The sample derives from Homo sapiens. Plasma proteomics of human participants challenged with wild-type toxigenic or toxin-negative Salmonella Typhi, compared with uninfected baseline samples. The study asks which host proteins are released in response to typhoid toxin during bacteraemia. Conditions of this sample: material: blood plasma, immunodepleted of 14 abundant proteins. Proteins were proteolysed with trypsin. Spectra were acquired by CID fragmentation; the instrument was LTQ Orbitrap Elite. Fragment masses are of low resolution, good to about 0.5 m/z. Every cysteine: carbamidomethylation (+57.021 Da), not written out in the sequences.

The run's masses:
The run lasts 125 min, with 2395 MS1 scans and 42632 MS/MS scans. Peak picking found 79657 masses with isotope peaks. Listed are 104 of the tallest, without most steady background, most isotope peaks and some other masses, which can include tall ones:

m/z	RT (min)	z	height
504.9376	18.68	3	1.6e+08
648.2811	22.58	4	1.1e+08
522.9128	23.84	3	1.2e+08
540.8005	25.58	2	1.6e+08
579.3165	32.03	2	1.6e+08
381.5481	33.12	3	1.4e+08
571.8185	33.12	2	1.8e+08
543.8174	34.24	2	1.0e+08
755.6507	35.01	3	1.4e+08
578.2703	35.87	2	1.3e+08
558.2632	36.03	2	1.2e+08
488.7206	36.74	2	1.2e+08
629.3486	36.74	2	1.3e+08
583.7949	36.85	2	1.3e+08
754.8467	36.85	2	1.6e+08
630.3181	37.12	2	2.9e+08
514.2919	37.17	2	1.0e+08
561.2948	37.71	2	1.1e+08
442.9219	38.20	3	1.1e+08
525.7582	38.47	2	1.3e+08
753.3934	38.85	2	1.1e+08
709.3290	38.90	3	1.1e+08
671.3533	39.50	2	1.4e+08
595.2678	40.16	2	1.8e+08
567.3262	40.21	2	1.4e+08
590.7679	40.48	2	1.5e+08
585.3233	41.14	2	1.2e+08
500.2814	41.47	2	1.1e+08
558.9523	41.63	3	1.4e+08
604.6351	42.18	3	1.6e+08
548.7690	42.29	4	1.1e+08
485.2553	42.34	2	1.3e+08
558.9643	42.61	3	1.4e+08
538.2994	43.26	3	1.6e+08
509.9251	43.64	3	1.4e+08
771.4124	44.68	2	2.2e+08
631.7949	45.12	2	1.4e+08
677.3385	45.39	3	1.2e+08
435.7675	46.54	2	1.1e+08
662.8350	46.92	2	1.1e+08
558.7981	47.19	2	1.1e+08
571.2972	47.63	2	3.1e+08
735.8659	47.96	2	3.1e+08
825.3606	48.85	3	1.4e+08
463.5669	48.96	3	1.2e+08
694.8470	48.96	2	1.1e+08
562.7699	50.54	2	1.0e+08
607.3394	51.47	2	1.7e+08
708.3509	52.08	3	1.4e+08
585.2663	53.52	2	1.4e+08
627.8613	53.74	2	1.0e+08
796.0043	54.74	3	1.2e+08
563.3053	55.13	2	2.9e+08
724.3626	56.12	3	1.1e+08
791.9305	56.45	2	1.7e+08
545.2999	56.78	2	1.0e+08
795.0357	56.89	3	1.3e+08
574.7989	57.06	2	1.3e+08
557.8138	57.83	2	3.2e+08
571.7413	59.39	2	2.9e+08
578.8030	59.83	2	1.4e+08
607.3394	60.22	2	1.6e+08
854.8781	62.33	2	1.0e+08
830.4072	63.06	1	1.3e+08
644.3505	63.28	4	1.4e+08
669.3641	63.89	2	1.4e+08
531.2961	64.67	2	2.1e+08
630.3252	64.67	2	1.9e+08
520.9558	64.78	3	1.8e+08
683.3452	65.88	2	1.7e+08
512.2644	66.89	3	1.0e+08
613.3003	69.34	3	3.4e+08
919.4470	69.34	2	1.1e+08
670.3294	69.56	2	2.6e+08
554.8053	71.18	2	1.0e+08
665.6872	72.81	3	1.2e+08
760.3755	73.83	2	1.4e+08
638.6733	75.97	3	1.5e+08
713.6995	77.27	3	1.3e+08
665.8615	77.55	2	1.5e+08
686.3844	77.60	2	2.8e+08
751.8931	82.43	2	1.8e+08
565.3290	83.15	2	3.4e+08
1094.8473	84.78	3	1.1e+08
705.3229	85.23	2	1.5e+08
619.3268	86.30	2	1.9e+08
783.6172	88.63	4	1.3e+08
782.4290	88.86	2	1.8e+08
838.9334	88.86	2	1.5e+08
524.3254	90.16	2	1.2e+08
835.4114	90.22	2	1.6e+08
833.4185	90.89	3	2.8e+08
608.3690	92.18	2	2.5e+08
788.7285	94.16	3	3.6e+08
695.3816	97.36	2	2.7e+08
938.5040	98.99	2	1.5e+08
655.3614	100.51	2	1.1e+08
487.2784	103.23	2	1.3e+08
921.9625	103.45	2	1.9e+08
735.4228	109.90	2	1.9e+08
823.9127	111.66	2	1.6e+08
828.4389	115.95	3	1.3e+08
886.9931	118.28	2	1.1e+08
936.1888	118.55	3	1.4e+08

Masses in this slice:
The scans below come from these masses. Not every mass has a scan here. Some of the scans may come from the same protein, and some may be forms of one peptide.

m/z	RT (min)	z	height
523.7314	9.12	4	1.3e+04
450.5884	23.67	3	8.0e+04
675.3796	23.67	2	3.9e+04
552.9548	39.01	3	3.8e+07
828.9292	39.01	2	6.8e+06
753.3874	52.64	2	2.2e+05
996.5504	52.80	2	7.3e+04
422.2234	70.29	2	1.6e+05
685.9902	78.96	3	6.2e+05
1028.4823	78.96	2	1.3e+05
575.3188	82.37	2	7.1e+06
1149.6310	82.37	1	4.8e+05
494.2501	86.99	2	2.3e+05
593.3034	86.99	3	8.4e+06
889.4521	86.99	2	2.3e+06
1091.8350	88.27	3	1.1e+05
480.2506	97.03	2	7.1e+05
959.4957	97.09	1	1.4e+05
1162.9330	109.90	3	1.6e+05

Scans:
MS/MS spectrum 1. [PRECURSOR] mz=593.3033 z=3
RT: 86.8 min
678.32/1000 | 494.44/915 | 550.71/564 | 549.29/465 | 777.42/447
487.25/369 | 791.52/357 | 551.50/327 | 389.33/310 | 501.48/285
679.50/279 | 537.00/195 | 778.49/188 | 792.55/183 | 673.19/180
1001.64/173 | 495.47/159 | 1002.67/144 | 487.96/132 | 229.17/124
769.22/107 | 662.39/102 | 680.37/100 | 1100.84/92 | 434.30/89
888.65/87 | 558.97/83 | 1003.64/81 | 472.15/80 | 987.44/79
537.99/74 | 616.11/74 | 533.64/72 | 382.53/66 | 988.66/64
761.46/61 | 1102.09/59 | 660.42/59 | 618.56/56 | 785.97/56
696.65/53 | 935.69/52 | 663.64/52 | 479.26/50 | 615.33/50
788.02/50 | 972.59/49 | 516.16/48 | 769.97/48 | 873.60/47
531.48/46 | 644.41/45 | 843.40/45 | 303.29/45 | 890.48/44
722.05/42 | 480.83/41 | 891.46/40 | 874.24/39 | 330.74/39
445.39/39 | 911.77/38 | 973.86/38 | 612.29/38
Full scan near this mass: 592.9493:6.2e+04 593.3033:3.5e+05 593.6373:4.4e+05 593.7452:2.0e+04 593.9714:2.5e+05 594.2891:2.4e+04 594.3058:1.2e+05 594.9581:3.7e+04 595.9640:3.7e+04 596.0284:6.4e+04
Fragment annotation: 303.29 = y_2 +QR; 434.30 = y_3 +M; 549.29 = y_4 +D; 678.32 = y_5 +E; 777.42 = y_6 +V; 389.33 = y_6++; 890.48 = y_7 +L; 494.44 = y_8++ +P; 558.97 = y_9++ +E; 769.22 = y_12++ +SWF; 662.39 = b_5; 791.52 = b_6 +E; 888.65 = b_7 +P; 1001.64 = b_8 +L; 501.48 = b_8++; 550.71 = b_9++ +V; 615.33 = b_10++ +E; 673.19 = b_11++ +D; 660.42 = y_5-H2O; 644.41 = b_5-H2O; 679.50 = y_5 isotope; 778.49 = y_6 isotope; 792.55 = b_6 isotope
Putative IDs:
* LKSWFEPLVEDMQR: firm
Source protein: Apolipoprotein E (APOE, P02649)

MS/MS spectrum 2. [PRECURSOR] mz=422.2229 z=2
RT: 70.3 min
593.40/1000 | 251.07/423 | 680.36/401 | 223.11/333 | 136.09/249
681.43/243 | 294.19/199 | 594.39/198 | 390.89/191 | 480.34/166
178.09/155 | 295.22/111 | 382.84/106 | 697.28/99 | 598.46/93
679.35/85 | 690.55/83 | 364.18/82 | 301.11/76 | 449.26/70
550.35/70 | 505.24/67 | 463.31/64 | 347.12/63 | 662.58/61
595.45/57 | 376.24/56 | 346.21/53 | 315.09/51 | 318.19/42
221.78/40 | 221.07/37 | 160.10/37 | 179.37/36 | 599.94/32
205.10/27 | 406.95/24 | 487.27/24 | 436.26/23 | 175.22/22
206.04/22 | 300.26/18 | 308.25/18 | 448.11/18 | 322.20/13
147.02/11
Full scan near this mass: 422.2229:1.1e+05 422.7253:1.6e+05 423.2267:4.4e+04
Fragment annotation: 294.19 = y_2 +M(ox)K; 480.34 = y_4 +GE; 593.40 = y_5 +I; 251.07 = b_2 +IH; 364.18 = b_3 +I; 550.35 = b_5 +GE; 697.28 = b_6 +M(ox); 463.31 = y_4-NH3; 346.21 = b_3-H2O; 679.35 = b_6-H2O; 223.11 = a_2; 594.39 = y_5 isotope
Putative IDs:
* IHIGEM(ox)K: good
Source protein: TBC1 domain family member 1 (TBC1D1, Q86TI0)

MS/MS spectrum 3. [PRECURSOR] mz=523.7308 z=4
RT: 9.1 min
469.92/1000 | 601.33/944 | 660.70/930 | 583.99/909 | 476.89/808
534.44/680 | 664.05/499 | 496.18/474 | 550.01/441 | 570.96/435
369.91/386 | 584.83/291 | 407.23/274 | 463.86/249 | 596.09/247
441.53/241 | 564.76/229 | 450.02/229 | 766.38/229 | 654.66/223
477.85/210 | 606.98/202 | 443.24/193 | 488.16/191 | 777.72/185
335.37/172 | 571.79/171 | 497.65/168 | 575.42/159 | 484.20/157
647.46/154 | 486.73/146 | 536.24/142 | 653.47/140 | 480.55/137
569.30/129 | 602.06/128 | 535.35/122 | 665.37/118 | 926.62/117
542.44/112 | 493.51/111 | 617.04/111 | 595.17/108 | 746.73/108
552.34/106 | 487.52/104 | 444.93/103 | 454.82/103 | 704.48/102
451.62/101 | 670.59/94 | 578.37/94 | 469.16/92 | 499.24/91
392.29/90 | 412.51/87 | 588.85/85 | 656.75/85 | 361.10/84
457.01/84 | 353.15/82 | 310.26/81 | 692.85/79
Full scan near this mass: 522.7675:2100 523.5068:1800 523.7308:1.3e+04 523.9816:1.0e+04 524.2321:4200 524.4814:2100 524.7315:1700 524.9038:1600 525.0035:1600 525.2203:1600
Fragment annotation: 476.89 = y_8++; 534.44 = y_9++ +D; 583.99 = y_10++ +V; 664.05 = y_11++ +C; 660.70 = y_17+++; 766.38 = b_7; 463.86 = b_8++ +C; 570.96 = b_10++ +VD
Putative IDs:
* LCQHGGLCVDAGNTHHCR: firm
Source protein: Neurogenic locus notch homolog protein 1 (NOTCH1, P46531)

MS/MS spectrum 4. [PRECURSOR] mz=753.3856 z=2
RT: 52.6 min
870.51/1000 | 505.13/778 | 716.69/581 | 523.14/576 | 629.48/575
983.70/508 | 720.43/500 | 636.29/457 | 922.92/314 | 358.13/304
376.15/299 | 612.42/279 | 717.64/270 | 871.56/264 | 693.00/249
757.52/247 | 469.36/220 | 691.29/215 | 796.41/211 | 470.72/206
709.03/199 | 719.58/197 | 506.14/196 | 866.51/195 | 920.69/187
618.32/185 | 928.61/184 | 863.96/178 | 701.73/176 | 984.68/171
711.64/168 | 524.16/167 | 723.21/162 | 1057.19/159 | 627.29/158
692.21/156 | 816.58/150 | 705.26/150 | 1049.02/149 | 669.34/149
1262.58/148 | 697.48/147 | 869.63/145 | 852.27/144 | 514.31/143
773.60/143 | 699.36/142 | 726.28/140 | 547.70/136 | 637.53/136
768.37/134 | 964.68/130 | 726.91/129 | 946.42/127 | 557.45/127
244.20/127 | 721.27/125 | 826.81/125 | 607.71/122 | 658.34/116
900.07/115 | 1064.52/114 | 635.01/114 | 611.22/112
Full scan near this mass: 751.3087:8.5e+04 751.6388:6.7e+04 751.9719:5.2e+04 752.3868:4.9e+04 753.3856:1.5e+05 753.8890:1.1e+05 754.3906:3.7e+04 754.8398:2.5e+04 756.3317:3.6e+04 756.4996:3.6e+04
Fragment annotation: 244.20 = y_2 +PK; 469.36 = y_4 +PQ; 629.48 = y_5 +C; 757.52 = y_6 +K; 870.51 = y_7 +I; 983.70 = y_8 +I; 523.14 = b_4; 636.29 = b_5 +I; 1262.58 = b_10; 612.42 = y_5-NH3; 376.15 = b_3-H2O; 505.13 = b_4-H2O; 618.32 = b_5-H2O; 506.14 = b_4-H2O isotope; 524.16 = b_4 isotope; 871.56 = y_7 isotope; 984.68 = y_8 isotope
Putative IDs:
* (fo)-YTTEIIKCPQPK: good
Source protein: Complement C1r subcomponent (C1R, P00736)

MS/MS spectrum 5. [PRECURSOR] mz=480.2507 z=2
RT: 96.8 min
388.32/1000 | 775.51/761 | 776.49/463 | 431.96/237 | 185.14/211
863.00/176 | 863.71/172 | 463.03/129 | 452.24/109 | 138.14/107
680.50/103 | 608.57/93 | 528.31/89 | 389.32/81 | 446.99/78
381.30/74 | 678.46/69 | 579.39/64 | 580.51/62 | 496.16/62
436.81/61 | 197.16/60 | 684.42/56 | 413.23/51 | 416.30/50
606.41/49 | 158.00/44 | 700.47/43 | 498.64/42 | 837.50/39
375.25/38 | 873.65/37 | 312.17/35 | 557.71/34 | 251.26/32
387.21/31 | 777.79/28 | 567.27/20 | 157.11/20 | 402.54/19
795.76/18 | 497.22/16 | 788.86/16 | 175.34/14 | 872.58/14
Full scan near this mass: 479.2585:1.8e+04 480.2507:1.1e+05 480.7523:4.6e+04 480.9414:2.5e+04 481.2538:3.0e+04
Fragment annotation: 579.39 = y_4; 678.46 = y_5 +V; 775.51 = y_6 +N(-nh3); 388.32 = y_6++; 436.81 = y_7++ +P; 185.14 = b_2 +SP; 381.30 = b_4 +N(-nh3)V; 528.31 = b_5 +F; 684.42 = b_6 +R; 157.11 = a_2; 776.49 = y_6 isotope
Putative IDs:
* SPN(-nh3)VFREK: good
Source protein: Nipped-B-like protein (NIPBL, Q6KC79)

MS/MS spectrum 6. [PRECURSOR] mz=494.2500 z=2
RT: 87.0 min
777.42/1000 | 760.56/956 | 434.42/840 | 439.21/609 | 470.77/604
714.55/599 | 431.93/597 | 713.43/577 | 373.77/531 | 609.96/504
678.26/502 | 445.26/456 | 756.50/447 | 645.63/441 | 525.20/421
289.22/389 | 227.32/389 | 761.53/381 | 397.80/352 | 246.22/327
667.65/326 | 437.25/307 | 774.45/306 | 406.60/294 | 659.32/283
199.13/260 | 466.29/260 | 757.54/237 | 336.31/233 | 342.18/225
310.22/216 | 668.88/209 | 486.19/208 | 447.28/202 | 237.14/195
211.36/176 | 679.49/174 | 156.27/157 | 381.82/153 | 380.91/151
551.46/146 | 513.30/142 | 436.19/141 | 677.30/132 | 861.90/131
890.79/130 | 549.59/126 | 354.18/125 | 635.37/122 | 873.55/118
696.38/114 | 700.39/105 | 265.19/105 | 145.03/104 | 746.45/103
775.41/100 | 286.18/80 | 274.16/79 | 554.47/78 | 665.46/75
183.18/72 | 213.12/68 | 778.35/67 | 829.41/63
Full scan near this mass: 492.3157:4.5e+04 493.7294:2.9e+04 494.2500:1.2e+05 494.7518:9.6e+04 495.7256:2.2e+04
Against scan 1, the neutral mass is about 790.40 Da lighter. The two peak together, so the shorter may have broken off the longer in the ion source. Recurring here: scan 1's y_3, y_5 and y_6. Shifted by that mass: scan 1's b_8 to 211.36 (b_2 here).
Fragment annotation: 434.42 = y_3 +MQR; 678.26 = y_5 +ED; 777.42 = y_6 +V; 211.36 = b_2 +PL; 310.22 = b_3 +V; 439.21 = b_4 +E; 554.47 = b_5 +D; 286.18 = y_2-NH3; 183.18 = a_2; 778.35 = y_6 isotope
Putative IDs:
* PLVEDMQR: firm
Source protein: Apolipoprotein E (APOE, P02649)

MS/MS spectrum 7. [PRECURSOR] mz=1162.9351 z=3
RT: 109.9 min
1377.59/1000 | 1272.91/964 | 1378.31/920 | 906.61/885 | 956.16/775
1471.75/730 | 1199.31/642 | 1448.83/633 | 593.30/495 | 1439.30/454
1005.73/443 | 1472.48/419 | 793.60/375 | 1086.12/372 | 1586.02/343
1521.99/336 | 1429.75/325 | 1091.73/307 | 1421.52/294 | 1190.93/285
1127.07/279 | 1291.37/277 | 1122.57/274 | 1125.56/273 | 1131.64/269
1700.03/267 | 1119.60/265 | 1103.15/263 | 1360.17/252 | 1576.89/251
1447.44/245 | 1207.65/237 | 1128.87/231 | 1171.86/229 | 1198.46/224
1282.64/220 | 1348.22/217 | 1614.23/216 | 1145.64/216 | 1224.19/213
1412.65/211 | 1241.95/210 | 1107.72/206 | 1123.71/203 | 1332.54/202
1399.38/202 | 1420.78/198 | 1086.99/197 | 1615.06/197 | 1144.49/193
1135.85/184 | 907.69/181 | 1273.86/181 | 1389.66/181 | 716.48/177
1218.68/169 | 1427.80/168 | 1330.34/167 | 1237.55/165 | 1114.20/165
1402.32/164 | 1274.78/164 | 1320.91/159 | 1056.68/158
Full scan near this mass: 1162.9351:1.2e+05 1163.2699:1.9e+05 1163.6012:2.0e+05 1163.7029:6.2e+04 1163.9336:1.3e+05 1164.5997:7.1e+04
Fragment annotation: 593.30 = y_5; 793.60 = y_7 +TV; 906.61 = y_8 +I; 1005.73 = y_9 +V; 1207.65 = y_11 +TT; 1700.03 = y_15; 956.16 = y_17++ +PN; 1086.12 = y_19++ +PY; 1377.59 = y_24++; 1471.75 = y_26++ +TS; 1614.23 = y_29++ +GEV; 1125.56 = y_30+++ +F; 1091.73 = b_10; 1241.95 = b_22++; 1291.37 = b_23++ +V; 716.48 = b_7-H2O; 1131.64 = b_20-H2O++; 1420.78 = y_25++ or y_13-NH3
Putative IDs:
* LFGEVTSPLFPKPYPNN(deam)FETTTVITVPTGYR: tentative
* LFGEVTSPLFPKPYPN(deam)NFETTTVITVPTGYR: speculative
Localization is not certain.
Source protein: Complement C1r subcomponent (C1R, P00736)

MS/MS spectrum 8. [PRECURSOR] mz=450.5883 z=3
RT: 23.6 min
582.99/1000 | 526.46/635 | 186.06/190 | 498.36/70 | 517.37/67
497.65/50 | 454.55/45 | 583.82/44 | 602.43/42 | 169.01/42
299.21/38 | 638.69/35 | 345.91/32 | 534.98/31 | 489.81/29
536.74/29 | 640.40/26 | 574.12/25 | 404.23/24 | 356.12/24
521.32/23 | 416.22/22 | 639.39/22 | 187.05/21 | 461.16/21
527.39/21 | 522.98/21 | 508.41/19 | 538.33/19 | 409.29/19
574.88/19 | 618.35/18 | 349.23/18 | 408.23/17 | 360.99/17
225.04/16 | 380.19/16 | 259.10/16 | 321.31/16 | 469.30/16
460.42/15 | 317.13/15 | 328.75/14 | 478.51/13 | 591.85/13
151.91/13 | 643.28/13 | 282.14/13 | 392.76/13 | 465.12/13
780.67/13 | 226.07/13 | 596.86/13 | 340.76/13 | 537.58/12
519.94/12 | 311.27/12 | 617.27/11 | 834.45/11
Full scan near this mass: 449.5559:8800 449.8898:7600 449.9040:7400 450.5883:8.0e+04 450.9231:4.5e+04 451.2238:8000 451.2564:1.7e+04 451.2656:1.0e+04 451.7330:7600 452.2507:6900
Fragment annotation: 640.40 = y_6; 582.99 = y_12++; 186.06 = b_2 +GQ; 299.21 = b_3 +L; 356.12 = b_4 +G; 602.43 = b_13++; 517.37 = y_11-H2O++; 169.01 = b_2-NH3; 526.46 = y_11++ or y_5
Putative IDs:
* GQLGSPLGNPPGKK: firm
Source protein: Complement C1r subcomponent (C1R, P00736)

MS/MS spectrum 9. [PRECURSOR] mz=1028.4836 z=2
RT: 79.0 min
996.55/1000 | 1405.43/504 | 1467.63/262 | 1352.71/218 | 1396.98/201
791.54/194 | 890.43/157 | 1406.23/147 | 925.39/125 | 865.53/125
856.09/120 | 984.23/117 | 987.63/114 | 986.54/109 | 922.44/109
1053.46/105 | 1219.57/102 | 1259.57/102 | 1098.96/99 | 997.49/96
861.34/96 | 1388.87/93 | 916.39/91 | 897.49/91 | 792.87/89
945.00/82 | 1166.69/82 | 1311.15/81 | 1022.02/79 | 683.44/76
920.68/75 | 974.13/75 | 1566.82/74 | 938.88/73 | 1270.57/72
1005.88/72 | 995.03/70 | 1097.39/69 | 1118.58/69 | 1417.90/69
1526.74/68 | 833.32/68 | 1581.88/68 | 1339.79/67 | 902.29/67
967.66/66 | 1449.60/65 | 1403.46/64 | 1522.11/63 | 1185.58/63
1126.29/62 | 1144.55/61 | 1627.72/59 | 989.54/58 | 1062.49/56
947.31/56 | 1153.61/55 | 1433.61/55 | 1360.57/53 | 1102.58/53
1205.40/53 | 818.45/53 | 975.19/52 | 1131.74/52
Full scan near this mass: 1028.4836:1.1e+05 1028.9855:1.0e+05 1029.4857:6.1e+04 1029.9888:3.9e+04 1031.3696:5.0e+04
Fragment annotation: 925.39 = y_7; 1053.46 = y_8 +K; 1166.69 = y_9 +I; 1352.71 = y_10 +W; 1467.63 = y_11 +D; 1566.82 = y_12 +V; 865.53 = y_13++ +Y; 922.44 = y_14++ +N; 890.43 = b_7; 1131.74 = b_9 +IK; 1388.87 = b_11 +KE; 897.49 = b_14++ +M(ox)EE; 1449.60 = y_11-H2O; 986.54 = b_8-NH3
Putative IDs:
* VLNYVDWIKKEM(ox)EEED: firm
Source protein: Complement C1r subcomponent (C1R, P00736)

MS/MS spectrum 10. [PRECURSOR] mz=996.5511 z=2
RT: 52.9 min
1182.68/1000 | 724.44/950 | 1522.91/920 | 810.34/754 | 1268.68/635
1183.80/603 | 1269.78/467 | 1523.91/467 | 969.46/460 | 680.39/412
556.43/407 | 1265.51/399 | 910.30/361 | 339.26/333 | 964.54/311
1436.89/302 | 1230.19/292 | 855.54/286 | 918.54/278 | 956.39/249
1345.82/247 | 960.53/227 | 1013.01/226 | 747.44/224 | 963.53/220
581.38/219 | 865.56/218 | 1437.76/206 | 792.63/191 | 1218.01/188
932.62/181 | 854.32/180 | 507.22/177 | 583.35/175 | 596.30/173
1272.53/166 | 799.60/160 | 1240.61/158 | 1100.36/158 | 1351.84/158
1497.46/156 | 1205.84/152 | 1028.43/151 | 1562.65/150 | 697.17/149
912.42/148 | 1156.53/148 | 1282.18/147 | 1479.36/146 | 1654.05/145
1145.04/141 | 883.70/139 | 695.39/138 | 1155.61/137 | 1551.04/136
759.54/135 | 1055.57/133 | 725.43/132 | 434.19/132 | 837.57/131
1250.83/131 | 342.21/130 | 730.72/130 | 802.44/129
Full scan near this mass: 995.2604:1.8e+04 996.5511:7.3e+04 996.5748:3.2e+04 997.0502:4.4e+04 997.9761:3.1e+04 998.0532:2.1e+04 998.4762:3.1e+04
Fragment annotation: 556.43 = y_5; 724.44 = y_7 +PA; 837.57 = y_8 +I; 1182.68 = y_11 +PTF; 1522.91 = y_14 +PKD; 342.21 = b_4; 695.39 = b_7 +KPK; 810.34 = b_8 +D; 1155.61 = b_11 +PTF; 1268.68 = b_12 +I; 1436.89 = b_14 +PA; 725.43 = y_7 isotope; 1183.80 = y_11 isotope; 1269.78 = b_12 isotope; 1437.76 = b_14 isotope; 1523.91 = y_14 isotope
Putative IDs:
* (fo)-ANAGKPKDPTFIPAPIQAK: speculative
Source protein: Angiotensinogen (AGT, P01019), if the peptide is right

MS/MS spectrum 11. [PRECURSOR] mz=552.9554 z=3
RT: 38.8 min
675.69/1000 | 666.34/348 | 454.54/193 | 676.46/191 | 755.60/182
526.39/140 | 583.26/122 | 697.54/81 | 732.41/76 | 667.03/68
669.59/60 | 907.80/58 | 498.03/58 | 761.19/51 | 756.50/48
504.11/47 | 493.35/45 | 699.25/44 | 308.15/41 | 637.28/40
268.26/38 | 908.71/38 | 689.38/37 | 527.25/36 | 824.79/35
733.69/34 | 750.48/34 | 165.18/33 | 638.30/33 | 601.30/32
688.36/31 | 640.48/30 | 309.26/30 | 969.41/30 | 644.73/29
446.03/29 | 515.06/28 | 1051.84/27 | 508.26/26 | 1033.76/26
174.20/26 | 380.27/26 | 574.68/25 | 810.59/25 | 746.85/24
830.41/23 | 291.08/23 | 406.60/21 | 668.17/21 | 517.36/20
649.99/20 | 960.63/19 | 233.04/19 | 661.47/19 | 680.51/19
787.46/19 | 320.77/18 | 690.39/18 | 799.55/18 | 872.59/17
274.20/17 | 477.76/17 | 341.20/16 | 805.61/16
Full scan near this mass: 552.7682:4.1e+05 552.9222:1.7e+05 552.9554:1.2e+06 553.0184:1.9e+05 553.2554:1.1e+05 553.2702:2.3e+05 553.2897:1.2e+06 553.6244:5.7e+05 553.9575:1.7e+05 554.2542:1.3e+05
Compared with scan 8, this peptide measures about 307.10 Da heavier. The peaks in common include scan 8's y_6 and y_12++. Moved by the same mass: scan 8's b_2 to 493.35 (b_4 here).
Fragment annotation: 640.48 = y_6; 697.54 = y_7 +G; 810.59 = y_8 +L; 907.80 = y_9 +P; 454.54 = y_9++; 1051.84 = y_11 +GS; 583.26 = y_12++ +L; 675.69 = y_14++ +GQ; 755.60 = y_15++ +C; 308.15 = b_2 +FC; 493.35 = b_4 +GQ; 750.48 = b_7 +LGS; 960.63 = b_9 +PL; 666.34 = y_14-H2O++; 732.41 = b_7-H2O; 526.39 = y_5 or y_11++; 908.71 = y_9 isotope
Putative IDs:
* FCGQLGSPLGNPPGKK: firm
Source protein: Complement C1r subcomponent (C1R, P00736)

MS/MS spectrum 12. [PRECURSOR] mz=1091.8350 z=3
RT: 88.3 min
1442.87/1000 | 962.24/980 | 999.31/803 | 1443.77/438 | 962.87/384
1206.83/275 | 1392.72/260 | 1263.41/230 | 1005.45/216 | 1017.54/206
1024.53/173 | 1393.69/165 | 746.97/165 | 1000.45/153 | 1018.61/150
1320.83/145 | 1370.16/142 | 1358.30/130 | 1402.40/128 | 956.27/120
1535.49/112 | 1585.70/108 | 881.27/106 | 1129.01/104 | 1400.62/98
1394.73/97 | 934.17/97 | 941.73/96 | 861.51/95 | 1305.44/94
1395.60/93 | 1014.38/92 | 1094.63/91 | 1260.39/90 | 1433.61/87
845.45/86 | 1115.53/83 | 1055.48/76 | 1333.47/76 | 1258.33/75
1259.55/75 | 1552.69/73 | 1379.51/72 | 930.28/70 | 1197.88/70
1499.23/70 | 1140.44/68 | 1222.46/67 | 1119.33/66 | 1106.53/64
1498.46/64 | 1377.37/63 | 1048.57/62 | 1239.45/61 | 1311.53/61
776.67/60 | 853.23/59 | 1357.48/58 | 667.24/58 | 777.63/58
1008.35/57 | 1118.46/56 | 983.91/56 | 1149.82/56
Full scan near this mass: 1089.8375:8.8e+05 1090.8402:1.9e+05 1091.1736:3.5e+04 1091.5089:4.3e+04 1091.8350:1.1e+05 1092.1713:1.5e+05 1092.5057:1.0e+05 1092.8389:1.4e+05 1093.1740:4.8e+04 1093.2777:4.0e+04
Fragment annotation: 1017.54 = y_9; 1392.72 = y_12 +PYD; 1552.69 = y_13 +C; 845.45 = y_14++ +H; 1206.83 = y_20++; 1263.41 = y_21++ +I; 1320.83 = y_22++ +D; 1442.87 = y_24++ +PF; 962.24 = y_24+++; 1005.45 = y_25+++ +E; 1357.48 = b_11; 861.51 = b_14++ +QVH; 941.73 = b_15++ +C; 1129.01 = b_18++ +PYD; 1370.16 = b_22++; 1024.53 = b_25+++ +YAN(-nh3); 1115.53 = y_10-NH3; 999.31 = y_25-H2O+++ or y_9-H2O; 1018.61 = y_9 isotope; 1393.69 = y_12 isotope
Putative IDs:
* FLEPFDIDDHQQVHCPYDQLQIYAN(-nh3)GK: speculative
Source protein: Complement C1r subcomponent (C1R, P00736), if the peptide is right

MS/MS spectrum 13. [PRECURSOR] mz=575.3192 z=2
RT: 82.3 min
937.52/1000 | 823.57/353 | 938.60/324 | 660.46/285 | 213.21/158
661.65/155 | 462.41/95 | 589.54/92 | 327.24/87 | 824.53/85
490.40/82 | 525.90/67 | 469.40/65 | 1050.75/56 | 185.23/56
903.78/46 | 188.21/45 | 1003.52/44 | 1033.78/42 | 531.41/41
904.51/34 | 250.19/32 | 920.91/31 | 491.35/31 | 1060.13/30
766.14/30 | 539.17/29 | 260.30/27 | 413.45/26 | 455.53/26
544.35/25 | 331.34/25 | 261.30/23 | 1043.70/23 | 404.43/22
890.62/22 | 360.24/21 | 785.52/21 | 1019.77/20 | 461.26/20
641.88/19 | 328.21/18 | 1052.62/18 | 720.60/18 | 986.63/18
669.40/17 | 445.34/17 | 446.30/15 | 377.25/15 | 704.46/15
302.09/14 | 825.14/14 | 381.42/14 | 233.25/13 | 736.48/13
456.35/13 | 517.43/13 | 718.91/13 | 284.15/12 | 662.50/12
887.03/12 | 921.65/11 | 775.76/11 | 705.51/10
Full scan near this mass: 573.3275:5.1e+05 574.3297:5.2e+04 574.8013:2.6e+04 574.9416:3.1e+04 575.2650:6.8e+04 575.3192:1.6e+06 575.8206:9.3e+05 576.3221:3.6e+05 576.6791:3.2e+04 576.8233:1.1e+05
Compared with scan 9, the neutral mass is about 906.33 Da lighter. The peaks in common include scan 9's b_7. Moved by the same mass, divided by the ion's charge: that scan's y_9 to 260.30 (y_2 here), y_12 to 660.46 (y_5 here), y_14++ to 469.40 (y_7++ here).
Fragment annotation: 260.30 = y_2 +IK; 660.46 = y_5 +VDW; 823.57 = y_6 +Y; 937.52 = y_7 +N; 469.40 = y_7++; 1050.75 = y_8 +L; 525.90 = y_8++; 213.21 = b_2 +VL; 327.24 = b_3 +N; 490.40 = b_4 +Y; 589.54 = b_5 +V; 890.62 = b_7 +DW; 1003.52 = b_8 +I; 544.35 = y_4-NH3; 185.23 = a_2; 462.41 = a_4; 491.35 = b_4 isotope; 661.65 = y_5 isotope; 824.53 = y_6 isotope; 938.60 = y_7 isotope
Putative IDs:
* VLNYVDWIK: firm
Source protein: Complement C1r subcomponent (C1R, P00736)

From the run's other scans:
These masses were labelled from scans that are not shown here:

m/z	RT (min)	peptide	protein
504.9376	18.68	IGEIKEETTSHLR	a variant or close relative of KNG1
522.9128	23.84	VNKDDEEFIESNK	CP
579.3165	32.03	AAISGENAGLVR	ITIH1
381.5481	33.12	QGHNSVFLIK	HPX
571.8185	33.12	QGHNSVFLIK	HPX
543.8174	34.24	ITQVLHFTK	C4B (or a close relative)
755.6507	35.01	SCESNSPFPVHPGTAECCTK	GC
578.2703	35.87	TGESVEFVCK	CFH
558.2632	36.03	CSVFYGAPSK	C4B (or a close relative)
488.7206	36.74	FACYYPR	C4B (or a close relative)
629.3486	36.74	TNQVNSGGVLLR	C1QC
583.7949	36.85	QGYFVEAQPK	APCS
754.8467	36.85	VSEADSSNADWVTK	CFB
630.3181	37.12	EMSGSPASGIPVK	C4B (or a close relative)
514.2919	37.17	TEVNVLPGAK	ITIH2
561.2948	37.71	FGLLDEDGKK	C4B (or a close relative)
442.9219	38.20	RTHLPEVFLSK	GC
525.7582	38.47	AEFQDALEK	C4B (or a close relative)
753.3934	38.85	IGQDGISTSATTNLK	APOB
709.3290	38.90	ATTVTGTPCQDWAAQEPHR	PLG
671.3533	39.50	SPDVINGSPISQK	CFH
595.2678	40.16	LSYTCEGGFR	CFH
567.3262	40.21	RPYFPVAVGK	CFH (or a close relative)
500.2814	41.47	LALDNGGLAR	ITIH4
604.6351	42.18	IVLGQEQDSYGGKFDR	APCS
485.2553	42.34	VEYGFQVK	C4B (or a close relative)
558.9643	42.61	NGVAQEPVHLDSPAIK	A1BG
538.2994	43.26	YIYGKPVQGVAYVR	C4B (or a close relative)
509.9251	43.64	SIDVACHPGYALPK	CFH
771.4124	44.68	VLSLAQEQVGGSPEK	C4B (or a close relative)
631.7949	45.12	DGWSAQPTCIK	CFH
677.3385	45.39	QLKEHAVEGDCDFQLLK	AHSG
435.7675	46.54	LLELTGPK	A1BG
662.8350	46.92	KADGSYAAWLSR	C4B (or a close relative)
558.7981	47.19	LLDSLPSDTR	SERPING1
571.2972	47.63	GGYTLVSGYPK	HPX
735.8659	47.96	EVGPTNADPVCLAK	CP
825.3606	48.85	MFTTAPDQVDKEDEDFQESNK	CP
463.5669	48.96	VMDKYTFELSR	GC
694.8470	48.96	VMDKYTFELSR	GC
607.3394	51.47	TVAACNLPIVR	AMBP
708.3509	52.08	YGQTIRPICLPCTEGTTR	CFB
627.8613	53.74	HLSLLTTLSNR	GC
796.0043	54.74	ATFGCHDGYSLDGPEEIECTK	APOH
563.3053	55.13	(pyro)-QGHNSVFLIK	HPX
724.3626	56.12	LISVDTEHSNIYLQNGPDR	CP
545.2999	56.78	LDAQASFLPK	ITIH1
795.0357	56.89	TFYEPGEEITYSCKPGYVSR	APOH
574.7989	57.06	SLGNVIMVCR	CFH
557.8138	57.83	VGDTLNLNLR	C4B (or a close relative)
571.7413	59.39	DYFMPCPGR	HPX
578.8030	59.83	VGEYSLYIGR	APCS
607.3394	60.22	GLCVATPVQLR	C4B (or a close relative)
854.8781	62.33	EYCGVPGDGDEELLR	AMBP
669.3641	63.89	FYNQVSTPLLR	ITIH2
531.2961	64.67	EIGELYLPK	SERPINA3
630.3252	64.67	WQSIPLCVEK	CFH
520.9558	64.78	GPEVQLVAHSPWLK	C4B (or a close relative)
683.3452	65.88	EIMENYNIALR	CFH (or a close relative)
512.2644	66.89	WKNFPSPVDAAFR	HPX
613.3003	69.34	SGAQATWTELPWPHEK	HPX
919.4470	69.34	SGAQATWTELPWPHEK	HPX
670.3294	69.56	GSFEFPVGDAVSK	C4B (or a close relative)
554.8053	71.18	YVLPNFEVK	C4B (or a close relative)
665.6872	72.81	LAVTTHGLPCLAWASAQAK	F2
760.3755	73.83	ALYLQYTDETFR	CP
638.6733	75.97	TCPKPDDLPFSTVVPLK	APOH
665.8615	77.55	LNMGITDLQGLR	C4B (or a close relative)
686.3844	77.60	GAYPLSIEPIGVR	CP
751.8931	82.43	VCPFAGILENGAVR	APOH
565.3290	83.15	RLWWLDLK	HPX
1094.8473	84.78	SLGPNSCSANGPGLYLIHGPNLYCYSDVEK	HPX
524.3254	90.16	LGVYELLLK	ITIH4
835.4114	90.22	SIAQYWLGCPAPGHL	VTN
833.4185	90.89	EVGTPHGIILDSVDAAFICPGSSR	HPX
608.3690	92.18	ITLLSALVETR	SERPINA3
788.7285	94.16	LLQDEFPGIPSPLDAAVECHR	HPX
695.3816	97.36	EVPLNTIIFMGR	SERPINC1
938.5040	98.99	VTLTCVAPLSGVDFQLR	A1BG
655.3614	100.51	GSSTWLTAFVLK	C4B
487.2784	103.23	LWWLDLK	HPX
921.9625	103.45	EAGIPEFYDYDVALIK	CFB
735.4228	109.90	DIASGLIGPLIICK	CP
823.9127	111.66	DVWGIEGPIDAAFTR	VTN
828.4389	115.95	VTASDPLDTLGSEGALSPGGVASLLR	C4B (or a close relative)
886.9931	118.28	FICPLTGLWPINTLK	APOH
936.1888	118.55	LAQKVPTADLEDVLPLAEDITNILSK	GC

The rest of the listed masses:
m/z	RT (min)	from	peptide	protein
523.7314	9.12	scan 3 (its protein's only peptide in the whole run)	LCQHGGLCVDAGNTHHCR	NOTCH1 (rests on one peptide)
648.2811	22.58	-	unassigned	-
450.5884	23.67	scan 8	GQLGSPLGNPPGKK	C1R
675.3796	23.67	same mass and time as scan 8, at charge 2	GQLGSPLGNPPGKK	C1R
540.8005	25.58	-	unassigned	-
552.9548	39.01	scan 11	FCGQLGSPLGNPPGKK	C1R
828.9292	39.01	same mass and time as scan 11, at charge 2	FCGQLGSPLGNPPGKK	C1R
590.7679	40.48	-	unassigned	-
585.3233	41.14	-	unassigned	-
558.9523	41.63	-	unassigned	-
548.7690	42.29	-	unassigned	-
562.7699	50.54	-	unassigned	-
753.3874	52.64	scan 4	(fo)-YTTEIIKCPQPK	C1R
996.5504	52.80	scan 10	(fo)-ANAGKPKDPTFIPAPIQAK (only a guess)	AGT, if the peptide is right
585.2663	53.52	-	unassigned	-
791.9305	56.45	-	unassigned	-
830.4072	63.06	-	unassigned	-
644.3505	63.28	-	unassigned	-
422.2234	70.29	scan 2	IHIGEM(ox)K	TBC1D1
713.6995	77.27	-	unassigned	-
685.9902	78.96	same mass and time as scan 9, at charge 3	VLNYVDWIKKEM(ox)EEED	C1R
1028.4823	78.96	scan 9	VLNYVDWIKKEM(ox)EEED	C1R
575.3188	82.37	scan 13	VLNYVDWIK	C1R
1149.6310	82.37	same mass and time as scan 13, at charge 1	VLNYVDWIK	C1R
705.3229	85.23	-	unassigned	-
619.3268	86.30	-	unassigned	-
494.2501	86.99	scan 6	PLVEDMQR	APOE
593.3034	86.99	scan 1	LKSWFEPLVEDMQR	APOE
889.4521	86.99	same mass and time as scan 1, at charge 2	LKSWFEPLVEDMQR	APOE
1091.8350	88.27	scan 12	FLEPFDIDDHQQVHCPYDQLQIYAN(-nh3)GK (only a guess)	C1R, if the peptide is right
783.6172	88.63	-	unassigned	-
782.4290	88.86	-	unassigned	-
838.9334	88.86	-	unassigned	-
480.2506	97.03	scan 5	SPN(-nh3)VFREK	NIPBL
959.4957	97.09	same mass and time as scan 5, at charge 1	SPN(-nh3)VFREK	NIPBL
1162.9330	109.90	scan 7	LFGEVTSPLFPKPYPNN(deam)FETTTVITVPTGYR (site uncertain)	C1R

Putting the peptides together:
- Scans 1 and 6: 2 peptides of Apolipoprotein E (APOE, P02649). These scans cover residues 279-292 of its 317 residues.
- Scans 4, 7, 8, 9, 11 and 13: 6 peptides of Complement C1r subcomponent (C1R, P00736). These scans cover residues 25-55, 88-103, 302-313 and 690-705 of its 705 residues. Scan 12 may belong here too.